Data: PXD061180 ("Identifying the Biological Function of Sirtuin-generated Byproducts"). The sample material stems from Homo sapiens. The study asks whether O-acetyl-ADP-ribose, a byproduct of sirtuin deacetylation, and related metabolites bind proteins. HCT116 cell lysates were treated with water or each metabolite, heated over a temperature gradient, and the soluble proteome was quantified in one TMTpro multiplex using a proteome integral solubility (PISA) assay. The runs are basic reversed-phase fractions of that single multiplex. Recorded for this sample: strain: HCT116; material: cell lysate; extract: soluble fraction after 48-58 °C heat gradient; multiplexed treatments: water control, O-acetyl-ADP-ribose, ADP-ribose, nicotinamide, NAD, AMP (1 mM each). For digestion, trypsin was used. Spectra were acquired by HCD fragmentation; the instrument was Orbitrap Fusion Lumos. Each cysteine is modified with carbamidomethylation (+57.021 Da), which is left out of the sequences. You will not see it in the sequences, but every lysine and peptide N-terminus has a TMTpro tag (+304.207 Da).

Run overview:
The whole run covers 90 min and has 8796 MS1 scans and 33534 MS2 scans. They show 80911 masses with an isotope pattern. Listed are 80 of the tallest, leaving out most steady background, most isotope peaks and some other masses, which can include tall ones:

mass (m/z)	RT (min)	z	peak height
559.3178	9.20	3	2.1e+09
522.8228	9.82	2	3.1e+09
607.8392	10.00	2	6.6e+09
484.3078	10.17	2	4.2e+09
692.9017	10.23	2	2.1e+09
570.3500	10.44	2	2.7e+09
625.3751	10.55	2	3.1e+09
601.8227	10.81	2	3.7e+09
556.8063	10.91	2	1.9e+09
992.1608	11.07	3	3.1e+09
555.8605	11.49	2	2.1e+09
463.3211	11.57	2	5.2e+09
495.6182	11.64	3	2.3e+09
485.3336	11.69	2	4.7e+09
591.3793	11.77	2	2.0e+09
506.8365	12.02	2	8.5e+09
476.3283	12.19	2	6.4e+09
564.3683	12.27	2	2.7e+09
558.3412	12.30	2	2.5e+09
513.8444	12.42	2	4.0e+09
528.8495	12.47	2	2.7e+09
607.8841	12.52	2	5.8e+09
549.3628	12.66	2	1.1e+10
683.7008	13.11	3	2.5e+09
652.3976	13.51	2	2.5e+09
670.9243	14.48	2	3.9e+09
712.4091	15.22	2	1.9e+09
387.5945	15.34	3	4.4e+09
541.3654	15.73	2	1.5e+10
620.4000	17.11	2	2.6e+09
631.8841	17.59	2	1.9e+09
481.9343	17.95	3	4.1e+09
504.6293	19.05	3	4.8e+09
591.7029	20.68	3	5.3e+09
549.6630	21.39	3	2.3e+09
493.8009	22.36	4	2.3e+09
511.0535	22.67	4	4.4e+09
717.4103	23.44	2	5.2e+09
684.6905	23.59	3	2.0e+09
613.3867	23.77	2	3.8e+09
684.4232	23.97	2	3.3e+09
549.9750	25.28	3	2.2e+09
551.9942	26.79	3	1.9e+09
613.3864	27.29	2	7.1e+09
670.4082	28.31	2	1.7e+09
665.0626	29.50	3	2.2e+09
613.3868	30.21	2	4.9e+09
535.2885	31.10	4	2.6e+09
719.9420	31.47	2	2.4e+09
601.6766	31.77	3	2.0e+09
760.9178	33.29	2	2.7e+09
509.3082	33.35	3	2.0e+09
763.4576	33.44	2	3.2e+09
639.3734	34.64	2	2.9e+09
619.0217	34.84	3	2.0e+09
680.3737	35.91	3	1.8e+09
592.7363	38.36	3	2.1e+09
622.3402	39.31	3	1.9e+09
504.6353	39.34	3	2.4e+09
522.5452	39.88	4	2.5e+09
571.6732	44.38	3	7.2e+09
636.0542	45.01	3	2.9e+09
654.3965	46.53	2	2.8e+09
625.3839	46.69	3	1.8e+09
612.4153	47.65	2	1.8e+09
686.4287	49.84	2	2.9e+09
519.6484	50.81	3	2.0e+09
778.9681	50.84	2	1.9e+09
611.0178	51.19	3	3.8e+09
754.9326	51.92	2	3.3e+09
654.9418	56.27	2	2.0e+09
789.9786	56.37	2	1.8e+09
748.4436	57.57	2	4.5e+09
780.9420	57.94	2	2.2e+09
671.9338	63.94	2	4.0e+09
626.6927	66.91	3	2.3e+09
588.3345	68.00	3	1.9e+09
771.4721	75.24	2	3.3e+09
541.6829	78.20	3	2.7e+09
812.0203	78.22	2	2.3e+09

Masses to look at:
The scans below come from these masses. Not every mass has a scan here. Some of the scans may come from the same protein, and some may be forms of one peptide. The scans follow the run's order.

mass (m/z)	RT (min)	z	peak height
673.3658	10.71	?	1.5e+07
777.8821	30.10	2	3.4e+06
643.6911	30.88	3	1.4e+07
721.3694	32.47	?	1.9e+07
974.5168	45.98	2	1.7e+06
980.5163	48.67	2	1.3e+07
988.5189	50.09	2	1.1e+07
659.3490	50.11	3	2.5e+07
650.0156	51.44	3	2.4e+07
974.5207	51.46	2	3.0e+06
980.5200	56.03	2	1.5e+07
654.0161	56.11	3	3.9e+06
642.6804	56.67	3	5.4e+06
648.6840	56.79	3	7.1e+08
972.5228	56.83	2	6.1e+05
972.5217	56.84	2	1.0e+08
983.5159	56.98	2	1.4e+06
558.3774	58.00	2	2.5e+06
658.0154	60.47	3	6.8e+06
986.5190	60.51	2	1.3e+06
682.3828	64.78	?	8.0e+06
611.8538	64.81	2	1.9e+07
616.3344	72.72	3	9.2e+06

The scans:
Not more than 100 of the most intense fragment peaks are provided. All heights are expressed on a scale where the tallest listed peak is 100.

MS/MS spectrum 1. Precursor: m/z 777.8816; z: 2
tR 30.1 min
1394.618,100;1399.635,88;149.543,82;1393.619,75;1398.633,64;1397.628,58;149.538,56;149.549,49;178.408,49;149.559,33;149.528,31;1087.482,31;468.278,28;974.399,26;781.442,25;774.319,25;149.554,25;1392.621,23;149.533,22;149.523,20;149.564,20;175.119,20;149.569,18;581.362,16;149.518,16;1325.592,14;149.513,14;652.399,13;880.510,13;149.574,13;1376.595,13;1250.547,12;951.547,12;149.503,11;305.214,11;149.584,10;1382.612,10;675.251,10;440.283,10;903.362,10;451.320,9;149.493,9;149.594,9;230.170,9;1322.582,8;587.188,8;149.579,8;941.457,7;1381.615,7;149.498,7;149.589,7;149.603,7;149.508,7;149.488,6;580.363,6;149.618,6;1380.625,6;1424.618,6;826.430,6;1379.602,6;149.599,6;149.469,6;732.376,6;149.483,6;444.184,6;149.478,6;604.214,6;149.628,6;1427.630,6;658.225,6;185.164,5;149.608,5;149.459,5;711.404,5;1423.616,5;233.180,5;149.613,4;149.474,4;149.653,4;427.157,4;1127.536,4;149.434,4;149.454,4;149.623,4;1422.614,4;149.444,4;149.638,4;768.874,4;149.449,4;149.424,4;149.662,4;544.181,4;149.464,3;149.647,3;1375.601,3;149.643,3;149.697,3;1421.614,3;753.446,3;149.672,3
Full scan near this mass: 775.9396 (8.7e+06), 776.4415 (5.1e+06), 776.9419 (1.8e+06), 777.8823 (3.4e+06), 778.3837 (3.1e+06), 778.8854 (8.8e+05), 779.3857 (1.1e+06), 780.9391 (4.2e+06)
Best hit: YLAEVACGD[Dehydrated]DR, low, 45% / YLAEVACGDD[Dehydrated]R, low, 45%
From: 14-3-3 protein theta (YWHAQ, P27348)
Explained peaks (top candidate): {"175.119": "y1", "305.214": "tag ion", "427.157": "y4-NH3", "440.283": "a1", "444.184": "y4", "468.278": "b1", "581.362": "b2", "587.188": "y5-NH3", "604.214": "y5", "652.399": "b3", "658.225": "y6-NH3", "675.251": "y6", "753.446": "a4", "768.874": "parent-H2O++", "774.319": "y7", "781.442": "b4", "880.510": "b5", "903.362": "y8", "951.547": "b6", "974.399": "y9", "1087.482": "y10"}

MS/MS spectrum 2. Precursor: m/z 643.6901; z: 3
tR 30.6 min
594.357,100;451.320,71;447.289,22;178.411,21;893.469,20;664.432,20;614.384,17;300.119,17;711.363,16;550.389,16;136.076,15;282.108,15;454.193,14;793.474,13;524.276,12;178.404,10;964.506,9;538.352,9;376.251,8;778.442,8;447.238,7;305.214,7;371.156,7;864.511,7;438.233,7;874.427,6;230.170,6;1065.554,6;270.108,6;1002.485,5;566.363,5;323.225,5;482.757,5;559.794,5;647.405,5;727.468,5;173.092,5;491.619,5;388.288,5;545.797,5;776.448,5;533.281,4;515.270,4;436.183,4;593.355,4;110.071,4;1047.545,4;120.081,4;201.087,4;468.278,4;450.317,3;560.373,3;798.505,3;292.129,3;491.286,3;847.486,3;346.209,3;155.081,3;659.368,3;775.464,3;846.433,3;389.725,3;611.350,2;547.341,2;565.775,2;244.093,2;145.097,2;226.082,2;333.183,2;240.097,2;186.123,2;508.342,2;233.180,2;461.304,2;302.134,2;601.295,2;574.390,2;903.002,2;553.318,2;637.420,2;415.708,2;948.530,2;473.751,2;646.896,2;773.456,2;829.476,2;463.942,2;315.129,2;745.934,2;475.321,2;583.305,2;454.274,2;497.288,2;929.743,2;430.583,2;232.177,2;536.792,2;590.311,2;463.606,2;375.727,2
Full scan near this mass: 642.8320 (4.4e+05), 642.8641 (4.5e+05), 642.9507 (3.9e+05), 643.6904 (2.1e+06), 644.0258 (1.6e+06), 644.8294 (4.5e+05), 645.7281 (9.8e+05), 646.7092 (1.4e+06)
Best hit: unidentified

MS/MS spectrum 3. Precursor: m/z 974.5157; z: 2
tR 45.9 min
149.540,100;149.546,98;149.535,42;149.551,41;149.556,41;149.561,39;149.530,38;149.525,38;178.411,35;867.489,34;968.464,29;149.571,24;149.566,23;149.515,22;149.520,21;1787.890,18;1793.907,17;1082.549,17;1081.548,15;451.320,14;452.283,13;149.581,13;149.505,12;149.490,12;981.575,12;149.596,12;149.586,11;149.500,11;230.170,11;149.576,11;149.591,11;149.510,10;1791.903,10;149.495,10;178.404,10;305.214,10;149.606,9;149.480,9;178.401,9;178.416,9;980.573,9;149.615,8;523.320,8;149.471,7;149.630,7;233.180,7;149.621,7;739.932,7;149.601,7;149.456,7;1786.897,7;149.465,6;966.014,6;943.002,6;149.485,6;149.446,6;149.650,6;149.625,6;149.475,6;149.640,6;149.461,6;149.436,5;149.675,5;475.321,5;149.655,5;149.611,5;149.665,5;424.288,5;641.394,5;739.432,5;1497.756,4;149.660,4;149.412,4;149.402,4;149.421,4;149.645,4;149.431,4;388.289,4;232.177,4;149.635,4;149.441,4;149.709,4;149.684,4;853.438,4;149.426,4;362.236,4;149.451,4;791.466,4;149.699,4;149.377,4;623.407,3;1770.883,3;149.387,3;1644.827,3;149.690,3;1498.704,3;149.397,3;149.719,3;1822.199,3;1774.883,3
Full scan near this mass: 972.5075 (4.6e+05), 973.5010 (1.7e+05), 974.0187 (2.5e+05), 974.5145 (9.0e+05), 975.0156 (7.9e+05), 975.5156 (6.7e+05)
Best hit: FASENDLPEW[Trp->Kynurenin]K, low, 40%
From: Ran-specific GTPase-activating protein (RANBP1, P43487), if the peptide is right
Explained peaks: {"305.214": "tag ion", "424.288": "a1", "451.320": "y1", "452.283": "b1", "523.320": "b2", "641.394": "y2", "853.438": "b5", "867.489": "y4", "966.014": "parent-NH3++", "968.464": "b6", "980.573": "y5", "1081.548": "b7", "1082.549": "b7 isotope"}

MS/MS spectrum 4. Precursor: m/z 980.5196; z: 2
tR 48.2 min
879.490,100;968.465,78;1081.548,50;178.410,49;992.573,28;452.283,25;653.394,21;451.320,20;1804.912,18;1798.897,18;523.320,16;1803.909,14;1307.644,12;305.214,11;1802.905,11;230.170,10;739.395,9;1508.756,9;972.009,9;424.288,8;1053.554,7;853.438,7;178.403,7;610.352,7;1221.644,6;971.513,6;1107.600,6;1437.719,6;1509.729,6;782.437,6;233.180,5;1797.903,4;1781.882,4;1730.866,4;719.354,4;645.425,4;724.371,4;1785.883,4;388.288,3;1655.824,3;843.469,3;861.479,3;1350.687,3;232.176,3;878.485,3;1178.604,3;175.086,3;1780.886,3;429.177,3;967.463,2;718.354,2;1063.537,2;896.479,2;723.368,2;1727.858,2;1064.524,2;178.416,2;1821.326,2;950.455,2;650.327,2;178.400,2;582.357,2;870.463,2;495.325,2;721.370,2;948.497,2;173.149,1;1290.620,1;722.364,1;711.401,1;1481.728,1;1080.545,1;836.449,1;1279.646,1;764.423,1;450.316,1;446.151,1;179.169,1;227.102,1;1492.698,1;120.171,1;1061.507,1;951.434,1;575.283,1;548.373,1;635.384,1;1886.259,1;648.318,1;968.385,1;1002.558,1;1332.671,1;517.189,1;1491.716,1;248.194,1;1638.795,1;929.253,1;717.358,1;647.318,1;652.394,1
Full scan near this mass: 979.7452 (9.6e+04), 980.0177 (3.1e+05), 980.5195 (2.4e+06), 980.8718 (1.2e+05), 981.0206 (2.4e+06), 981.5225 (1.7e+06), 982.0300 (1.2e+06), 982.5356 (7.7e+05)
Best hit: FASENDLPEW[Oxidation]K, high, 90%
From: Ran-specific GTPase-activating protein (RANBP1, P43487)
Explained peaks: {"227.102": "int. PE", "305.214": "tag ion", "424.288": "a1", "429.177": "int. PEW[Oxidation]", "446.151": "int. SEND", "451.320": "y1", "452.283": "b1", "495.325": "a2", "523.320": "b2", "582.357": "a3", "610.352": "b3", "635.384": "y2-H2O", "653.394": "y2", "711.401": "a4", "739.395": "b4", "764.423": "y3-H2O", "782.437": "y3", "853.438": "b5", "861.479": "y4-H2O", "879.490": "y4", "950.455": "b6-H2O", "951.434": "b6-NH3", "968.465": "b6", "971.513": "parent-H2O++", "972.009": "parent-NH3++", "992.573": "y5", "1053.554": "a7", "1063.537": "b7-H2O", "1064.524": "b7-NH3", "1081.548": "b7", "1107.600": "y6", "1178.604": "b8", "1221.644": "y7", "1279.646": "a9", "1290.620": "b9-NH3", "1307.644": "b9", "1332.671": "y8-H2O", "1350.687": "y8", "1437.719": "y9", "1481.728": "a10", "1491.716": "b10-H2O", "1492.698": "b10-NH3", "1508.756": "y10", "1509.729": "b10"}

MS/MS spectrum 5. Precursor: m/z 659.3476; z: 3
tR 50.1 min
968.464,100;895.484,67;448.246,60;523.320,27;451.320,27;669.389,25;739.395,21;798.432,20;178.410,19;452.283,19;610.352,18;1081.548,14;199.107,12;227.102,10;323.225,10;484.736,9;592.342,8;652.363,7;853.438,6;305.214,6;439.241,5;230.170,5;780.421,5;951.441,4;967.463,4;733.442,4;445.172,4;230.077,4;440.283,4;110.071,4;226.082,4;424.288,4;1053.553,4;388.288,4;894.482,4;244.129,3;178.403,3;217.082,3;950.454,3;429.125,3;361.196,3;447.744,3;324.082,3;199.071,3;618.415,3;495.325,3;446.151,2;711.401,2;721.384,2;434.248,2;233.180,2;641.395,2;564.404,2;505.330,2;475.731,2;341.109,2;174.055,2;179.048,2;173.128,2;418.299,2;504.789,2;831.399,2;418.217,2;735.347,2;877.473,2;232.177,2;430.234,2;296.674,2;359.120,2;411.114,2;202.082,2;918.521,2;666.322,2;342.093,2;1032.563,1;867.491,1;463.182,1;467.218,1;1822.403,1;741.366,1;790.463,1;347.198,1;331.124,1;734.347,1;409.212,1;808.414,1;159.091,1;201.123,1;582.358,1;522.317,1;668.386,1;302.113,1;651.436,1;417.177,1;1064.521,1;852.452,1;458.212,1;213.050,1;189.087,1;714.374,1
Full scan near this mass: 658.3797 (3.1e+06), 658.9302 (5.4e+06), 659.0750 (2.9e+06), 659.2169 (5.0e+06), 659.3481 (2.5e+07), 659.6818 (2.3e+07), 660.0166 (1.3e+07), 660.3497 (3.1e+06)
Against scan 4, the neutral mass is about 16.00 Da heavier. Shared peaks include scan 4's b1, b2, b3, b4, b5, b6, b7 and y1. Shifted by that mass: scan 4's y2 to 669.389, y3 to 798.432, y4 to 895.484.
Best hit: FASENDLPEW[Dioxidation]K, high, 90%
From: Ran-specific GTPase-activating protein (RANBP1, P43487)
Explained peaks: {"159.091": "imm(W)", "189.087": "int. SE-CO", "199.071": "int. SE-H2O", "199.107": "int. PE-CO", "202.082": "int. ND-CO", "217.082": "int. SE", "227.102": "int. PE", "230.077": "int. ND", "305.214": "tag ion", "331.124": "int. SEN", "341.109": "int. END-H2O", "359.120": "int. END", "424.288": "a1", "439.241": "y4-H2O++", "445.172": "int. PEW[Dioxidation]", "446.151": "int. SEND", "448.246": "y4++", "451.320": "y1", "452.283": "b1", "495.325": "a2", "504.789": "y5++", "523.320": "b2", "582.358": "a3", "592.342": "b3-H2O", "610.352": "b3", "652.363": "y2-NH3", "669.389": "y2", "711.401": "a4", "721.384": "b4-H2O", "739.395": "b4", "780.421": "y3-H2O", "798.432": "y3", "853.438": "b5", "877.473": "y4-H2O", "895.484": "y4", "950.454": "b6-H2O", "951.441": "b6-NH3", "968.464": "b6", "1053.553": "a7", "1064.521": "b7-NH3", "1081.548": "b7"}

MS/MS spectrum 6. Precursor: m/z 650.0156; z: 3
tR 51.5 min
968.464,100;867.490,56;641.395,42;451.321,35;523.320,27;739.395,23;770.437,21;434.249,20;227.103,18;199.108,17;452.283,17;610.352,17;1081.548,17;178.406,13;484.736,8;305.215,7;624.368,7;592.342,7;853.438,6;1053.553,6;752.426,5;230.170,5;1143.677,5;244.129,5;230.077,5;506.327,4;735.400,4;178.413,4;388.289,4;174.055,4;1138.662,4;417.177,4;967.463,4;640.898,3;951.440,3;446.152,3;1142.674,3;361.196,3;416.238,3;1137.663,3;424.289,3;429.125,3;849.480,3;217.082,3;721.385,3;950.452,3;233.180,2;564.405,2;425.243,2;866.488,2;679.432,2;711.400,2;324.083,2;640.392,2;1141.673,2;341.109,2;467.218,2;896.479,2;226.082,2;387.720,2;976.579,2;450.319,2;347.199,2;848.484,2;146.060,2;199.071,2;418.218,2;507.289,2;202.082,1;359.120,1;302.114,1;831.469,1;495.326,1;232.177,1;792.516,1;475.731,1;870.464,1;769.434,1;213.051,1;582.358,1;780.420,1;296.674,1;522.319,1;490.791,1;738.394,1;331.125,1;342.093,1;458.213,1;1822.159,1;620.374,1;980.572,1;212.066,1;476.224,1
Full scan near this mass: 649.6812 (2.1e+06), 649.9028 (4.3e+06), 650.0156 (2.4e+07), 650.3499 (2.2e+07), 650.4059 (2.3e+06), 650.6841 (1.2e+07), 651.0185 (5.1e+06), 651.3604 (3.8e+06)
Against scan 4, this peptide measures about 12.00 Da lighter. Shared peaks include scan 4's b1, b2, b3, b4, b5, b6, b7 and y1. Moved by the same mass: that scan's y2 to 641.395, y3 to 770.437, y4 to 867.490, y5 to 980.572.
Best hit: FASENDLPEW[Trp->Kynurenin]K, high, 90%
From: Ran-specific GTPase-activating protein (RANBP1, P43487)
Explained peaks: {"199.071": "int. SE-H2O", "199.108": "int. PE-CO", "202.082": "int. ND-CO", "217.082": "int. SE", "227.103": "int. PE", "230.077": "int. ND", "305.215": "tag ion", "331.125": "int. SEN", "341.109": "int. END-H2O", "359.120": "int. END", "417.177": "int. PEW[Trp->Kynurenin]", "424.289": "a1", "425.243": "y4-H2O++", "434.249": "y4++", "446.152": "int. SEND", "451.321": "y1", "452.283": "b1", "490.791": "y5++", "495.326": "a2", "523.320": "b2", "582.358": "a3", "592.342": "b3-H2O", "610.352": "b3", "624.368": "y2-NH3", "641.395": "y2", "711.400": "a4", "721.385": "b4-H2O", "739.395": "b4", "752.426": "y3-H2O", "770.437": "y3", "849.480": "y4-H2O", "853.438": "b5", "867.490": "y4", "950.452": "b6-H2O", "951.440": "b6-NH3", "968.464": "b6", "980.572": "y5", "1053.553": "a7", "1081.548": "b7"}

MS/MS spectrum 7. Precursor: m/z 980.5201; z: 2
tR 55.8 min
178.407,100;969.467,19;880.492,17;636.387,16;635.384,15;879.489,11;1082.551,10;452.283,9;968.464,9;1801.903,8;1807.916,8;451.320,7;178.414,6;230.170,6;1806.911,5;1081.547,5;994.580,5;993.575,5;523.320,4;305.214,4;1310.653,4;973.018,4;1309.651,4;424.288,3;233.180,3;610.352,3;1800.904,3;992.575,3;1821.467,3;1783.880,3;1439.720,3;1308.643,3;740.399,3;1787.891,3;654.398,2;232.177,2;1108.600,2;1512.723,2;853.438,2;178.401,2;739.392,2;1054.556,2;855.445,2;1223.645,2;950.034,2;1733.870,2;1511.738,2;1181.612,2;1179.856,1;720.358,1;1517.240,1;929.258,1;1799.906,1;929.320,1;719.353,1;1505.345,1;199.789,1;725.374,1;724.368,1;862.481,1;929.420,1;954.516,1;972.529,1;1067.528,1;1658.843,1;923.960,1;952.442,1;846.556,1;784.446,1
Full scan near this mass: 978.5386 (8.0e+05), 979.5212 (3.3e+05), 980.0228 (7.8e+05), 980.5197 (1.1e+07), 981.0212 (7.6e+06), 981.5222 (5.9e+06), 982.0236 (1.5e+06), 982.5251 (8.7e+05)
The same precursor as scan 4, but 8 min later. Recurring here: that scan's b3, b4, b5, b6, b7, y1, y4 and y5.
Best hit: FASENDLPEW[Oxidation]K, moderate, 70%
From: Ran-specific GTPase-activating protein (RANBP1, P43487), if the peptide is right
Explained peaks: {"305.214": "tag ion", "424.288": "a1", "451.320": "y1", "452.283": "b1", "523.320": "b2", "610.352": "b3", "635.384": "y2-H2O", "739.392": "b4", "853.438": "b5", "879.489": "y4", "968.464": "b6", "992.575": "y5", "1081.547": "b7"}

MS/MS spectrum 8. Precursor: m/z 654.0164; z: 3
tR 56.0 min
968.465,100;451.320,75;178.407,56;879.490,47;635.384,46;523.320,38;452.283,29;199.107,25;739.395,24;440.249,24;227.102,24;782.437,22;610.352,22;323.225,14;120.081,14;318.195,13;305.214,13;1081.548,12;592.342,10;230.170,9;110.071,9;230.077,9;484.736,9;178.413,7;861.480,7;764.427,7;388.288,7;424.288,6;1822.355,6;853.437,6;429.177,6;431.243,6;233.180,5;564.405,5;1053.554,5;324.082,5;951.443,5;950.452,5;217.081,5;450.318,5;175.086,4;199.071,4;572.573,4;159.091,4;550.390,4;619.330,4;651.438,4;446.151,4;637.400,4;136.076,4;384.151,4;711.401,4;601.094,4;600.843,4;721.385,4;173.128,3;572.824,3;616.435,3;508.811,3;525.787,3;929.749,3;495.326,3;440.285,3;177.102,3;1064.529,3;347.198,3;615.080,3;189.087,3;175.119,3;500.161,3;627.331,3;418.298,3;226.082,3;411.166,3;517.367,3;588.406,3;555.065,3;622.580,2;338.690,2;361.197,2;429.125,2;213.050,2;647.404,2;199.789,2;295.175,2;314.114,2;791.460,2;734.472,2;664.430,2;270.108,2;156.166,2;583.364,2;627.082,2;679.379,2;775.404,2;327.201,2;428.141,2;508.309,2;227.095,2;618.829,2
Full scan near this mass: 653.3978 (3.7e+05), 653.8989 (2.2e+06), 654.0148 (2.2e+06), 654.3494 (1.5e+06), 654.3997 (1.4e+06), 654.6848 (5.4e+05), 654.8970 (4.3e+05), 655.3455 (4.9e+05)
The same neutral mass as scan 4, in a different charge state, but 8 min later. The peaks in common include scan 4's b3, b4, b5, b6, b7, y1, y3 and y4.
Best hit: FASENDLPEW[Oxidation]K, moderate, 70%
From: Ran-specific GTPase-activating protein (RANBP1, P43487), if the peptide is right
Explained peaks: {"120.081": "imm(F)", "159.091": "imm(W)", "189.087": "int. SE-CO", "199.071": "int. SE-H2O", "199.107": "int. PE-CO", "217.081": "int. SE", "227.102": "int. PE", "230.077": "int. ND", "305.214": "tag ion", "327.201": "y2++", "411.166": "int. PEW[Oxidation]-H2O", "424.288": "a1", "429.177": "int. PEW[Oxidation]", "431.243": "y4-H2O++", "440.249": "y4++", "446.151": "int. SEND", "451.320": "y1", "452.283": "b1", "495.326": "a2", "523.320": "b2", "592.342": "b3-H2O", "610.352": "b3", "635.384": "y2-H2O", "711.401": "a4", "721.385": "b4-H2O", "739.395": "b4", "764.427": "y3-H2O", "782.437": "y3", "853.437": "b5", "861.480": "y4-H2O", "879.490": "y4", "950.452": "b6-H2O", "951.443": "b6-NH3", "968.465": "b6", "1053.554": "a7", "1064.529": "b7-NH3", "1081.548": "b7"}

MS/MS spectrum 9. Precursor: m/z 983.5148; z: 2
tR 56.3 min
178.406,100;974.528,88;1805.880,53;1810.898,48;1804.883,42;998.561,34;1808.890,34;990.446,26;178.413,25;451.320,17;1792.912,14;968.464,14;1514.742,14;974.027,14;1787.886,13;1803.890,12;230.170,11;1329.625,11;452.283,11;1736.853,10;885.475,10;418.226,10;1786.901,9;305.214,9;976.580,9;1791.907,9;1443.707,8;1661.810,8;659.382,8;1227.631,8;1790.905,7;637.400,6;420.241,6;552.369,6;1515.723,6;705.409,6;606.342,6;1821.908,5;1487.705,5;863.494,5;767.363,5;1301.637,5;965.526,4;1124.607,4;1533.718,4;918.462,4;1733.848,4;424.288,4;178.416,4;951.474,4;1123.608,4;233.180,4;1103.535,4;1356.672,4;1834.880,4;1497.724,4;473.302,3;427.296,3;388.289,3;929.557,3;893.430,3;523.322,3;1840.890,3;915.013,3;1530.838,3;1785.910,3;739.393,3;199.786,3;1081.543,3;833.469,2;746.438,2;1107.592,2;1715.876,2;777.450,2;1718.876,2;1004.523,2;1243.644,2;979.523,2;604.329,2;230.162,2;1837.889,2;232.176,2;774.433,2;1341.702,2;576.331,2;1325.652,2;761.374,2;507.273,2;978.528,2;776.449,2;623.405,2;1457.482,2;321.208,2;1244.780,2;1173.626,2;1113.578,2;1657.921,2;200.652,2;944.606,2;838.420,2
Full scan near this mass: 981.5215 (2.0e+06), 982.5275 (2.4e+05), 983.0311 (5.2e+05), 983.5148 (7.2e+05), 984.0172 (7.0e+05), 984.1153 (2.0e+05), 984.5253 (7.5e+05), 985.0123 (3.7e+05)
Against scan 4, this peptide measures about 5.99 Da heavier. Shared peaks include scan 4's b1, b2, b4, b6, b7 and y1. Shifted by that mass: that scan's y4 to 885.475, y5 to 998.561, y6 to 1113.578, y7 to 1227.631, y8 to 1356.672.
Best hit: FASENDLPEWK + a sodium ion in place of a proton (+21.982 Da) (site open), high, 90%
From: Ran-specific GTPase-activating protein (RANBP1, P43487)
Explained peaks: {"305.214": "tag ion", "424.288": "a1", "451.320": "y1", "452.283": "b1", "523.322": "b2", "637.400": "y2", "739.393": "b4", "885.475": "y4", "968.464": "b6", "998.561": "y5", "1081.543": "b7", "1113.578": "y6", "1227.631": "y7", "1301.637": "a9", "1329.625": "b9", "1356.672": "y8", "1443.707": "y9", "1514.742": "y10"}

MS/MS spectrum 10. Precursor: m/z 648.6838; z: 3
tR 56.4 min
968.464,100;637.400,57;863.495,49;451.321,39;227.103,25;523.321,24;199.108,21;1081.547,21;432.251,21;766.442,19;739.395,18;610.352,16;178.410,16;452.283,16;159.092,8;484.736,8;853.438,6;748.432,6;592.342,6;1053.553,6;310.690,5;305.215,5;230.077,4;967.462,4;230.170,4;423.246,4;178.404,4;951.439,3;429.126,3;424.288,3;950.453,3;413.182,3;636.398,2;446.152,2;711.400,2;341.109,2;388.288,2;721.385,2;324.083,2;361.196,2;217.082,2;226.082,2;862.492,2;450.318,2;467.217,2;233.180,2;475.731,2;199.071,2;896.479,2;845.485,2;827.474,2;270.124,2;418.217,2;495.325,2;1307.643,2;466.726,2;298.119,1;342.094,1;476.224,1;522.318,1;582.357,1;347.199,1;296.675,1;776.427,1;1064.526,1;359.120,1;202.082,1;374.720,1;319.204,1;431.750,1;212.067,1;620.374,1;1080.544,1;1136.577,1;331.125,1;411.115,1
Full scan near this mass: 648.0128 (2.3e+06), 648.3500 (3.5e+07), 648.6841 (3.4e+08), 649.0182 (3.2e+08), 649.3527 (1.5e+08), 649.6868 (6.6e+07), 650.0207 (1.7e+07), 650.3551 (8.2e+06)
Relative to scan 6, the neutral mass is about 4.00 Da lighter. Recurring here: that scan's b1, b2, b3, b4, b5, b6, b7 and y1. Moved by the same mass, divided by the ion's charge: scan 6's y2 to 637.400, y3 to 766.442, y4 to 863.495, y4++ to 432.251.
Best hit: FASENDLPEWK, very high, 99%
From: Ran-specific GTPase-activating protein (RANBP1, P43487)
Explained peaks: {"159.092": "imm(W)", "199.071": "int. SE-H2O", "199.108": "int. PE-CO", "202.082": "int. ND-CO", "217.082": "int. SE", "227.103": "int. PE", "230.077": "int. ND", "305.215": "tag ion", "310.690": "y2-NH3++", "319.204": "y2++", "331.125": "int. SEN", "341.109": "int. END-H2O", "359.120": "int. END", "374.720": "y3-H2O++", "413.182": "int. PEW", "423.246": "y4-H2O++", "424.288": "a1", "432.251": "y4++", "446.152": "int. SEND", "451.321": "y1", "452.283": "b1", "495.325": "a2", "523.321": "b2", "582.357": "a3", "592.342": "b3-H2O", "610.352": "b3", "620.374": "y2-NH3", "637.400": "y2", "711.400": "a4", "721.385": "b4-H2O", "739.395": "b4", "748.432": "y3-H2O", "766.442": "y3", "845.485": "y4-H2O", "853.438": "b5", "863.495": "y4", "950.453": "b6-H2O", "951.439": "b6-NH3", "968.464": "b6", "1053.553": "a7", "1064.526": "b7-NH3", "1081.547": "b7", "1307.643": "b9"}

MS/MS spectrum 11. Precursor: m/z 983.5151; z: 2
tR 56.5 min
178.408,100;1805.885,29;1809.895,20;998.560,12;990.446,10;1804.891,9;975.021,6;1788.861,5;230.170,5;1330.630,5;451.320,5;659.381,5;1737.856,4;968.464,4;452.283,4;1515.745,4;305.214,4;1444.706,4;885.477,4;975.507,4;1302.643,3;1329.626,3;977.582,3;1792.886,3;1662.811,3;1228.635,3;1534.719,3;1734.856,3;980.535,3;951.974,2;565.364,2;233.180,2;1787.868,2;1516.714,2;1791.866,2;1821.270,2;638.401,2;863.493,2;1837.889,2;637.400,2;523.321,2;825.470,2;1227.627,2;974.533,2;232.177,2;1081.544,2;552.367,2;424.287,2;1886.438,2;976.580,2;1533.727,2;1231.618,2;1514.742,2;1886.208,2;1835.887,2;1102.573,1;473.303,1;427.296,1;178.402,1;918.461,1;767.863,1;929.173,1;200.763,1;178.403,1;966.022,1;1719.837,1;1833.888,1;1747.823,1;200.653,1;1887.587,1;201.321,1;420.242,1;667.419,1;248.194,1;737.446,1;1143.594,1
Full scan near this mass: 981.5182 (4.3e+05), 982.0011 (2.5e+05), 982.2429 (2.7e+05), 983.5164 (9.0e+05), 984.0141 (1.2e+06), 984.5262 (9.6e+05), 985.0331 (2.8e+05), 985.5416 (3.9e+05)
Best hit: FASENDLPEWK with a sodium ion in place of a proton (+21.982 Da) (unlocalised), low, 40%
From: Ran-specific GTPase-activating protein (RANBP1, P43487), if the peptide is right
Explained peaks: {"305.214": "tag ion", "424.287": "a1", "451.320": "y1", "452.283": "b1", "523.321": "b2", "637.400": "y2", "885.477": "y4", "968.464": "b6", "998.560": "y5", "1081.544": "b7", "1227.627": "y7", "1228.635": "y7 isotope", "1329.626": "b9", "1330.630": "b9 isotope", "1514.742": "y10"}

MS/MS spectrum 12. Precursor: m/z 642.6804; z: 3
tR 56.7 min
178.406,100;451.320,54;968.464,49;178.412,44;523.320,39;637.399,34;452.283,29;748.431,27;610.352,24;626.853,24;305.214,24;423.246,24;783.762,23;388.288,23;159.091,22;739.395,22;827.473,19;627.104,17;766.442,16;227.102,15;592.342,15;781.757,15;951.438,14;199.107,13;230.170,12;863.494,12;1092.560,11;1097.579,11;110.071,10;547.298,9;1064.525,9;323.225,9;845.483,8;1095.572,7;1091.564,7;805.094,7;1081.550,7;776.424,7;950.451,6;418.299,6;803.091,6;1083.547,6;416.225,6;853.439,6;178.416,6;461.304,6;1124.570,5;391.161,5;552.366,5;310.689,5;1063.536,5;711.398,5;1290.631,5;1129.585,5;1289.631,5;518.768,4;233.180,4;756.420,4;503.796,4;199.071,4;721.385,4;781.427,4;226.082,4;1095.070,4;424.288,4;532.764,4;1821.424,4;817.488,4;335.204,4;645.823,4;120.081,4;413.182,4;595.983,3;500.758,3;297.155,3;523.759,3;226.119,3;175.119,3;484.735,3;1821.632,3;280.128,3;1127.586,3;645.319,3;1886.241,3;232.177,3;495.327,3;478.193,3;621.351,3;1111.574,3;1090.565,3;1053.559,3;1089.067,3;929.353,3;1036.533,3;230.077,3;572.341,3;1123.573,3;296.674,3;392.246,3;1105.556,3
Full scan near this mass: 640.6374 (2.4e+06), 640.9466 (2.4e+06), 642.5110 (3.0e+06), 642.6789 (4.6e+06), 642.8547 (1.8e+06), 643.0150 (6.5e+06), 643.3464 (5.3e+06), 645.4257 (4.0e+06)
Best hit: unidentified

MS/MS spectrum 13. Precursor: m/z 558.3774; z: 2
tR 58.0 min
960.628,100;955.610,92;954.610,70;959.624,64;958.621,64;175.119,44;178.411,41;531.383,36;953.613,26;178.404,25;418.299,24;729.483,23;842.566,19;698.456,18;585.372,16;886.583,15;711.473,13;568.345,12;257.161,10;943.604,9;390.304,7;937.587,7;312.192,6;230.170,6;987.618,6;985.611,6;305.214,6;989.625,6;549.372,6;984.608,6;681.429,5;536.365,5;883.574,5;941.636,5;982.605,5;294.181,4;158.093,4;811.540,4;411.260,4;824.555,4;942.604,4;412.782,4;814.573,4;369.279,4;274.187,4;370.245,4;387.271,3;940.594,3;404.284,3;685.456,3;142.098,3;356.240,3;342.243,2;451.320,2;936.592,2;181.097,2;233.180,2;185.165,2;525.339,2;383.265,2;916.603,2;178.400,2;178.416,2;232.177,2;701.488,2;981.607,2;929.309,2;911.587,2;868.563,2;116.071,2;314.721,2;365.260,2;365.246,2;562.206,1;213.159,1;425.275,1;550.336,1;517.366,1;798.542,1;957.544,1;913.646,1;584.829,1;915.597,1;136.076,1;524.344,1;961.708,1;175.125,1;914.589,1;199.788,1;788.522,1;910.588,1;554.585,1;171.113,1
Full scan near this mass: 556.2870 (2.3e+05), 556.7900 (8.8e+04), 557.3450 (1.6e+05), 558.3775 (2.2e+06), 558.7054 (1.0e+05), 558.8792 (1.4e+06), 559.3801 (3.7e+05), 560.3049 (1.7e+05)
Best hit: ILPTLVR, very high, 98%
From: Importin subunit alpha-1 (KPNA2, P52292)
Explained peaks: {"158.093": "y1-NH3", "175.119": "y1", "257.161": "y2-NH3", "274.187": "y2", "294.181": "int. LPT-H2O", "305.214": "tag ion", "312.192": "int. LPT", "370.245": "y3-NH3", "387.271": "y3", "390.304": "a1", "411.260": "int. PTLV", "418.299": "b1", "425.275": "int. LPTL", "531.383": "b2", "549.372": "parent-H2O++", "568.345": "y5-NH3", "585.372": "y5", "681.429": "y6-NH3", "698.456": "y6", "701.488": "a4", "711.473": "b4-H2O", "729.483": "b4", "814.573": "a5", "824.555": "b5-H2O", "842.566": "b5", "913.646": "a6", "941.636": "b6"}

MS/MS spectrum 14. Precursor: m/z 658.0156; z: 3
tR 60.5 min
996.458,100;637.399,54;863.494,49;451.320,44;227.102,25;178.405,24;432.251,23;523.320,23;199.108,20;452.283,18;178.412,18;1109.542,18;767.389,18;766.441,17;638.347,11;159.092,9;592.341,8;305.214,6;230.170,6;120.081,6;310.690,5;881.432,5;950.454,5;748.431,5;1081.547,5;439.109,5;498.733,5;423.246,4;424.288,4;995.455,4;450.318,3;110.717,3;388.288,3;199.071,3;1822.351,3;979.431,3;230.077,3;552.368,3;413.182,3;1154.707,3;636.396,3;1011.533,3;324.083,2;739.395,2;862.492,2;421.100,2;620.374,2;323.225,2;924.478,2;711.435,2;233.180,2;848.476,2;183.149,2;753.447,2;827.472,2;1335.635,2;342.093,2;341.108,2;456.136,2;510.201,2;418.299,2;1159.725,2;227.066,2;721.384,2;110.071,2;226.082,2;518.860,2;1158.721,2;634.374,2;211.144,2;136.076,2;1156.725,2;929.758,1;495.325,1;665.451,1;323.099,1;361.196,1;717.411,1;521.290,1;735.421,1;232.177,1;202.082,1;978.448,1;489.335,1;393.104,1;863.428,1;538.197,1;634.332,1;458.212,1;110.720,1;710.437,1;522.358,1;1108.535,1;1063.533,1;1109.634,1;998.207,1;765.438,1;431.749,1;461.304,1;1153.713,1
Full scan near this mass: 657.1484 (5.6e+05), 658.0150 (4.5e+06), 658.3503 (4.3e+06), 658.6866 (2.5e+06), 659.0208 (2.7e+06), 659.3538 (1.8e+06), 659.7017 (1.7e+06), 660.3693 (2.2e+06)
Against scan 10, this peptide measures about 28.00 Da heavier. Recurring here: that scan's b1, b2, y1, y2, y3, y4 and y4++. Shifted by that mass: that scan's b3 to 638.347, b4 to 767.389, b5 to 881.432, b6 to 996.458, b7 to 1109.542.
Best hit: FAS[Formyl]ENDLPEWK, high, 85%
From: Ran-specific GTPase-activating protein (RANBP1, P43487)
Explained peaks: {"120.081": "imm(F)", "159.092": "imm(W)", "183.149": "int. LP-CO", "199.108": "int. PE-CO", "202.082": "int. ND-CO", "211.144": "int. LP", "227.102": "int. PE", "230.077": "int. ND", "305.214": "tag ion", "310.690": "y2-NH3++", "413.182": "int. PEW", "423.246": "y4-H2O++", "424.288": "a1", "432.251": "y4++", "451.320": "y1", "452.283": "b1", "495.325": "a2", "523.320": "b2", "620.374": "y2-NH3", "637.399": "y2", "638.347": "b3", "739.395": "a4", "748.431": "y3-H2O", "766.441": "y3", "767.389": "b4", "863.428": "b5-H2O", "863.494": "y4", "881.432": "b5", "978.448": "b6-H2O", "979.431": "b6-NH3", "996.458": "b6", "1081.547": "a7", "1109.542": "b7", "1335.635": "b9"}

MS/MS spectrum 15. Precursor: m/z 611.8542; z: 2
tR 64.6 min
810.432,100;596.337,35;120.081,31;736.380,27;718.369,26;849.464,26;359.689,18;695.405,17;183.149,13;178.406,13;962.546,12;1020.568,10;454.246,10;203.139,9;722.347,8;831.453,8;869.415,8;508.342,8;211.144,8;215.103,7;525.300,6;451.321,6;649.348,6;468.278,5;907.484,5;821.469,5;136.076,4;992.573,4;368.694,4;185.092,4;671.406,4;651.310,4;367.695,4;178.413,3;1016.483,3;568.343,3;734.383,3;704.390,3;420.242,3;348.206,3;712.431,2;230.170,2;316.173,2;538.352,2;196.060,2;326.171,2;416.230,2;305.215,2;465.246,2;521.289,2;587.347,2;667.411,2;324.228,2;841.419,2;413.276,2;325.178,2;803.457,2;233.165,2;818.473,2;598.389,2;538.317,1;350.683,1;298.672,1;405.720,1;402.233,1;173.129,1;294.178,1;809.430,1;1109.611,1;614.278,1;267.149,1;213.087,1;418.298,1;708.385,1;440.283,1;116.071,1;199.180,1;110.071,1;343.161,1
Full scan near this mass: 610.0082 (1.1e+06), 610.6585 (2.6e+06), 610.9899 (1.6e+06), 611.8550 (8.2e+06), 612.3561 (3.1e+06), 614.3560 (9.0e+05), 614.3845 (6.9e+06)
Best hit: YGAVDPLLA, very high, 99%
From: Importin subunit alpha-1 (KPNA2, P52292)
Explained peaks: {"136.076": "imm(Y)", "203.139": "y2", "305.215": "tag ion", "324.228": "int. PLL", "326.171": "int. DPL", "343.161": "int. GAVD", "413.276": "y4", "440.283": "a1", "468.278": "b1", "525.300": "b2", "568.343": "a3", "596.337": "b3", "667.411": "a4", "695.405": "b4", "810.432": "b5", "907.484": "b6", "992.573": "a7", "1020.568": "b7"}

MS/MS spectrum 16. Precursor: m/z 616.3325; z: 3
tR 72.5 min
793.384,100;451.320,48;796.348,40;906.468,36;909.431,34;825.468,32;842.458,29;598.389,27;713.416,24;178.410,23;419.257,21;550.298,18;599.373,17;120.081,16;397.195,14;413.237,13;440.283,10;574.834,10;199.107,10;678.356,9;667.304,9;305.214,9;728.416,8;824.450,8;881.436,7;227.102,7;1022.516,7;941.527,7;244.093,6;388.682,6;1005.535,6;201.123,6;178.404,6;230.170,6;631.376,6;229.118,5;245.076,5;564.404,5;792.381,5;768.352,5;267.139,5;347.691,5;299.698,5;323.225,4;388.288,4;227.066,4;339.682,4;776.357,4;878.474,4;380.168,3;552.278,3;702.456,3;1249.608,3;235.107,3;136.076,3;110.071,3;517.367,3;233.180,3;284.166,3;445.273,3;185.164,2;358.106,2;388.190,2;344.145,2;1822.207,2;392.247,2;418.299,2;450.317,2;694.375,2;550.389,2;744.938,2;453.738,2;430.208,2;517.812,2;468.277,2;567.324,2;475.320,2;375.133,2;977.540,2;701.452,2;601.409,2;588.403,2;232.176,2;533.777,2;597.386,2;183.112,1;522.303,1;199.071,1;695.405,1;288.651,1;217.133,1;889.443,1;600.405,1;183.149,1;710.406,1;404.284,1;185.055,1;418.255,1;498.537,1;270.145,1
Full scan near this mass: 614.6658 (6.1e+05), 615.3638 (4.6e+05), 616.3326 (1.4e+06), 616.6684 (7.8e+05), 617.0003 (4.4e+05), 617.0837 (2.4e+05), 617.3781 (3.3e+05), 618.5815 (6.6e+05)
Best hit: NMQDLVEDFK, very high, 99%
From: Keratin, type II cytoskeletal 5 (KRT5, P13647) (or a close relative), a common contaminant
Explained peaks: {"120.081": "imm(F)", "201.123": "int. DL-CO", "227.066": "int. ED-H2O", "229.118": "int. DL", "244.093": "int. QD", "245.076": "int. ED", "299.698": "y2++", "305.214": "tag ion", "344.145": "int. VED", "375.133": "int. MQD", "419.257": "b1", "451.320": "y1", "522.303": "a2", "550.298": "b2", "598.389": "y2", "678.356": "b3", "695.405": "y3-H2O", "713.416": "y3", "776.357": "b4-NH3", "793.384": "b4", "824.450": "y4-H2O", "842.458": "y4", "878.474": "a5", "889.443": "b5-NH3", "906.468": "b5", "941.527": "y5", "977.540": "a6", "1005.535": "b6", "1249.608": "b8"}

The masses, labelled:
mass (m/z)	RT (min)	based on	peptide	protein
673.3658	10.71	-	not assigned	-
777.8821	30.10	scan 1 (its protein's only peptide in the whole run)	YLAEVACGD[Dehydrated]DR (site uncertain)	YWHAQ (rests on one peptide)
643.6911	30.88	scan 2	not assigned	-
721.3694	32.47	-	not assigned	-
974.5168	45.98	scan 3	FASENDLPEW[Trp->Kynurenin]K (only a guess)	RANBP1, if the peptide is right
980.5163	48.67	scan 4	FASENDLPEW[Oxidation]K	RANBP1
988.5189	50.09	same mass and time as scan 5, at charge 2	FASENDLPEW[Dioxidation]K	RANBP1
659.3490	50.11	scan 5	FASENDLPEW[Dioxidation]K	RANBP1
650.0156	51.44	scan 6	FASENDLPEW[Trp->Kynurenin]K	RANBP1
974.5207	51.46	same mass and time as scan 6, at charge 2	FASENDLPEW[Trp->Kynurenin]K	RANBP1
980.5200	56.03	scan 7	FASENDLPEW[Oxidation]K (uncertain)	RANBP1, if the peptide is right
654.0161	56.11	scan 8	FASENDLPEW[Oxidation]K (uncertain)	RANBP1, if the peptide is right
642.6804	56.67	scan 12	not assigned	-
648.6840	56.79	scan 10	FASENDLPEWK	RANBP1
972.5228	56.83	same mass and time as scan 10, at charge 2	FASENDLPEWK	RANBP1
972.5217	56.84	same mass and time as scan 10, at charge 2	FASENDLPEWK	RANBP1
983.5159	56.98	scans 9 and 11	FASENDLPEWK, carrying a sodium ion in place of a proton (+21.982 Da) at an undetermined site	RANBP1
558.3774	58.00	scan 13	ILPTLVR	KPNA2
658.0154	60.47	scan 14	FAS[Formyl]ENDLPEWK	RANBP1
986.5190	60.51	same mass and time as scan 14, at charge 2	FAS[Formyl]ENDLPEWK	RANBP1
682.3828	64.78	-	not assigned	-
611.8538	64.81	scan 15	YGAVDPLLA	KPNA2
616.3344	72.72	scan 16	NMQDLVEDFK	KRT5 (or a close relative), a contaminant

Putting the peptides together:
- Scans 13 and 15: 2 peptides of Importin subunit alpha-1 (KPNA2, P52292). These scans cover residues 203-211 and 252-258 of its 529 residues.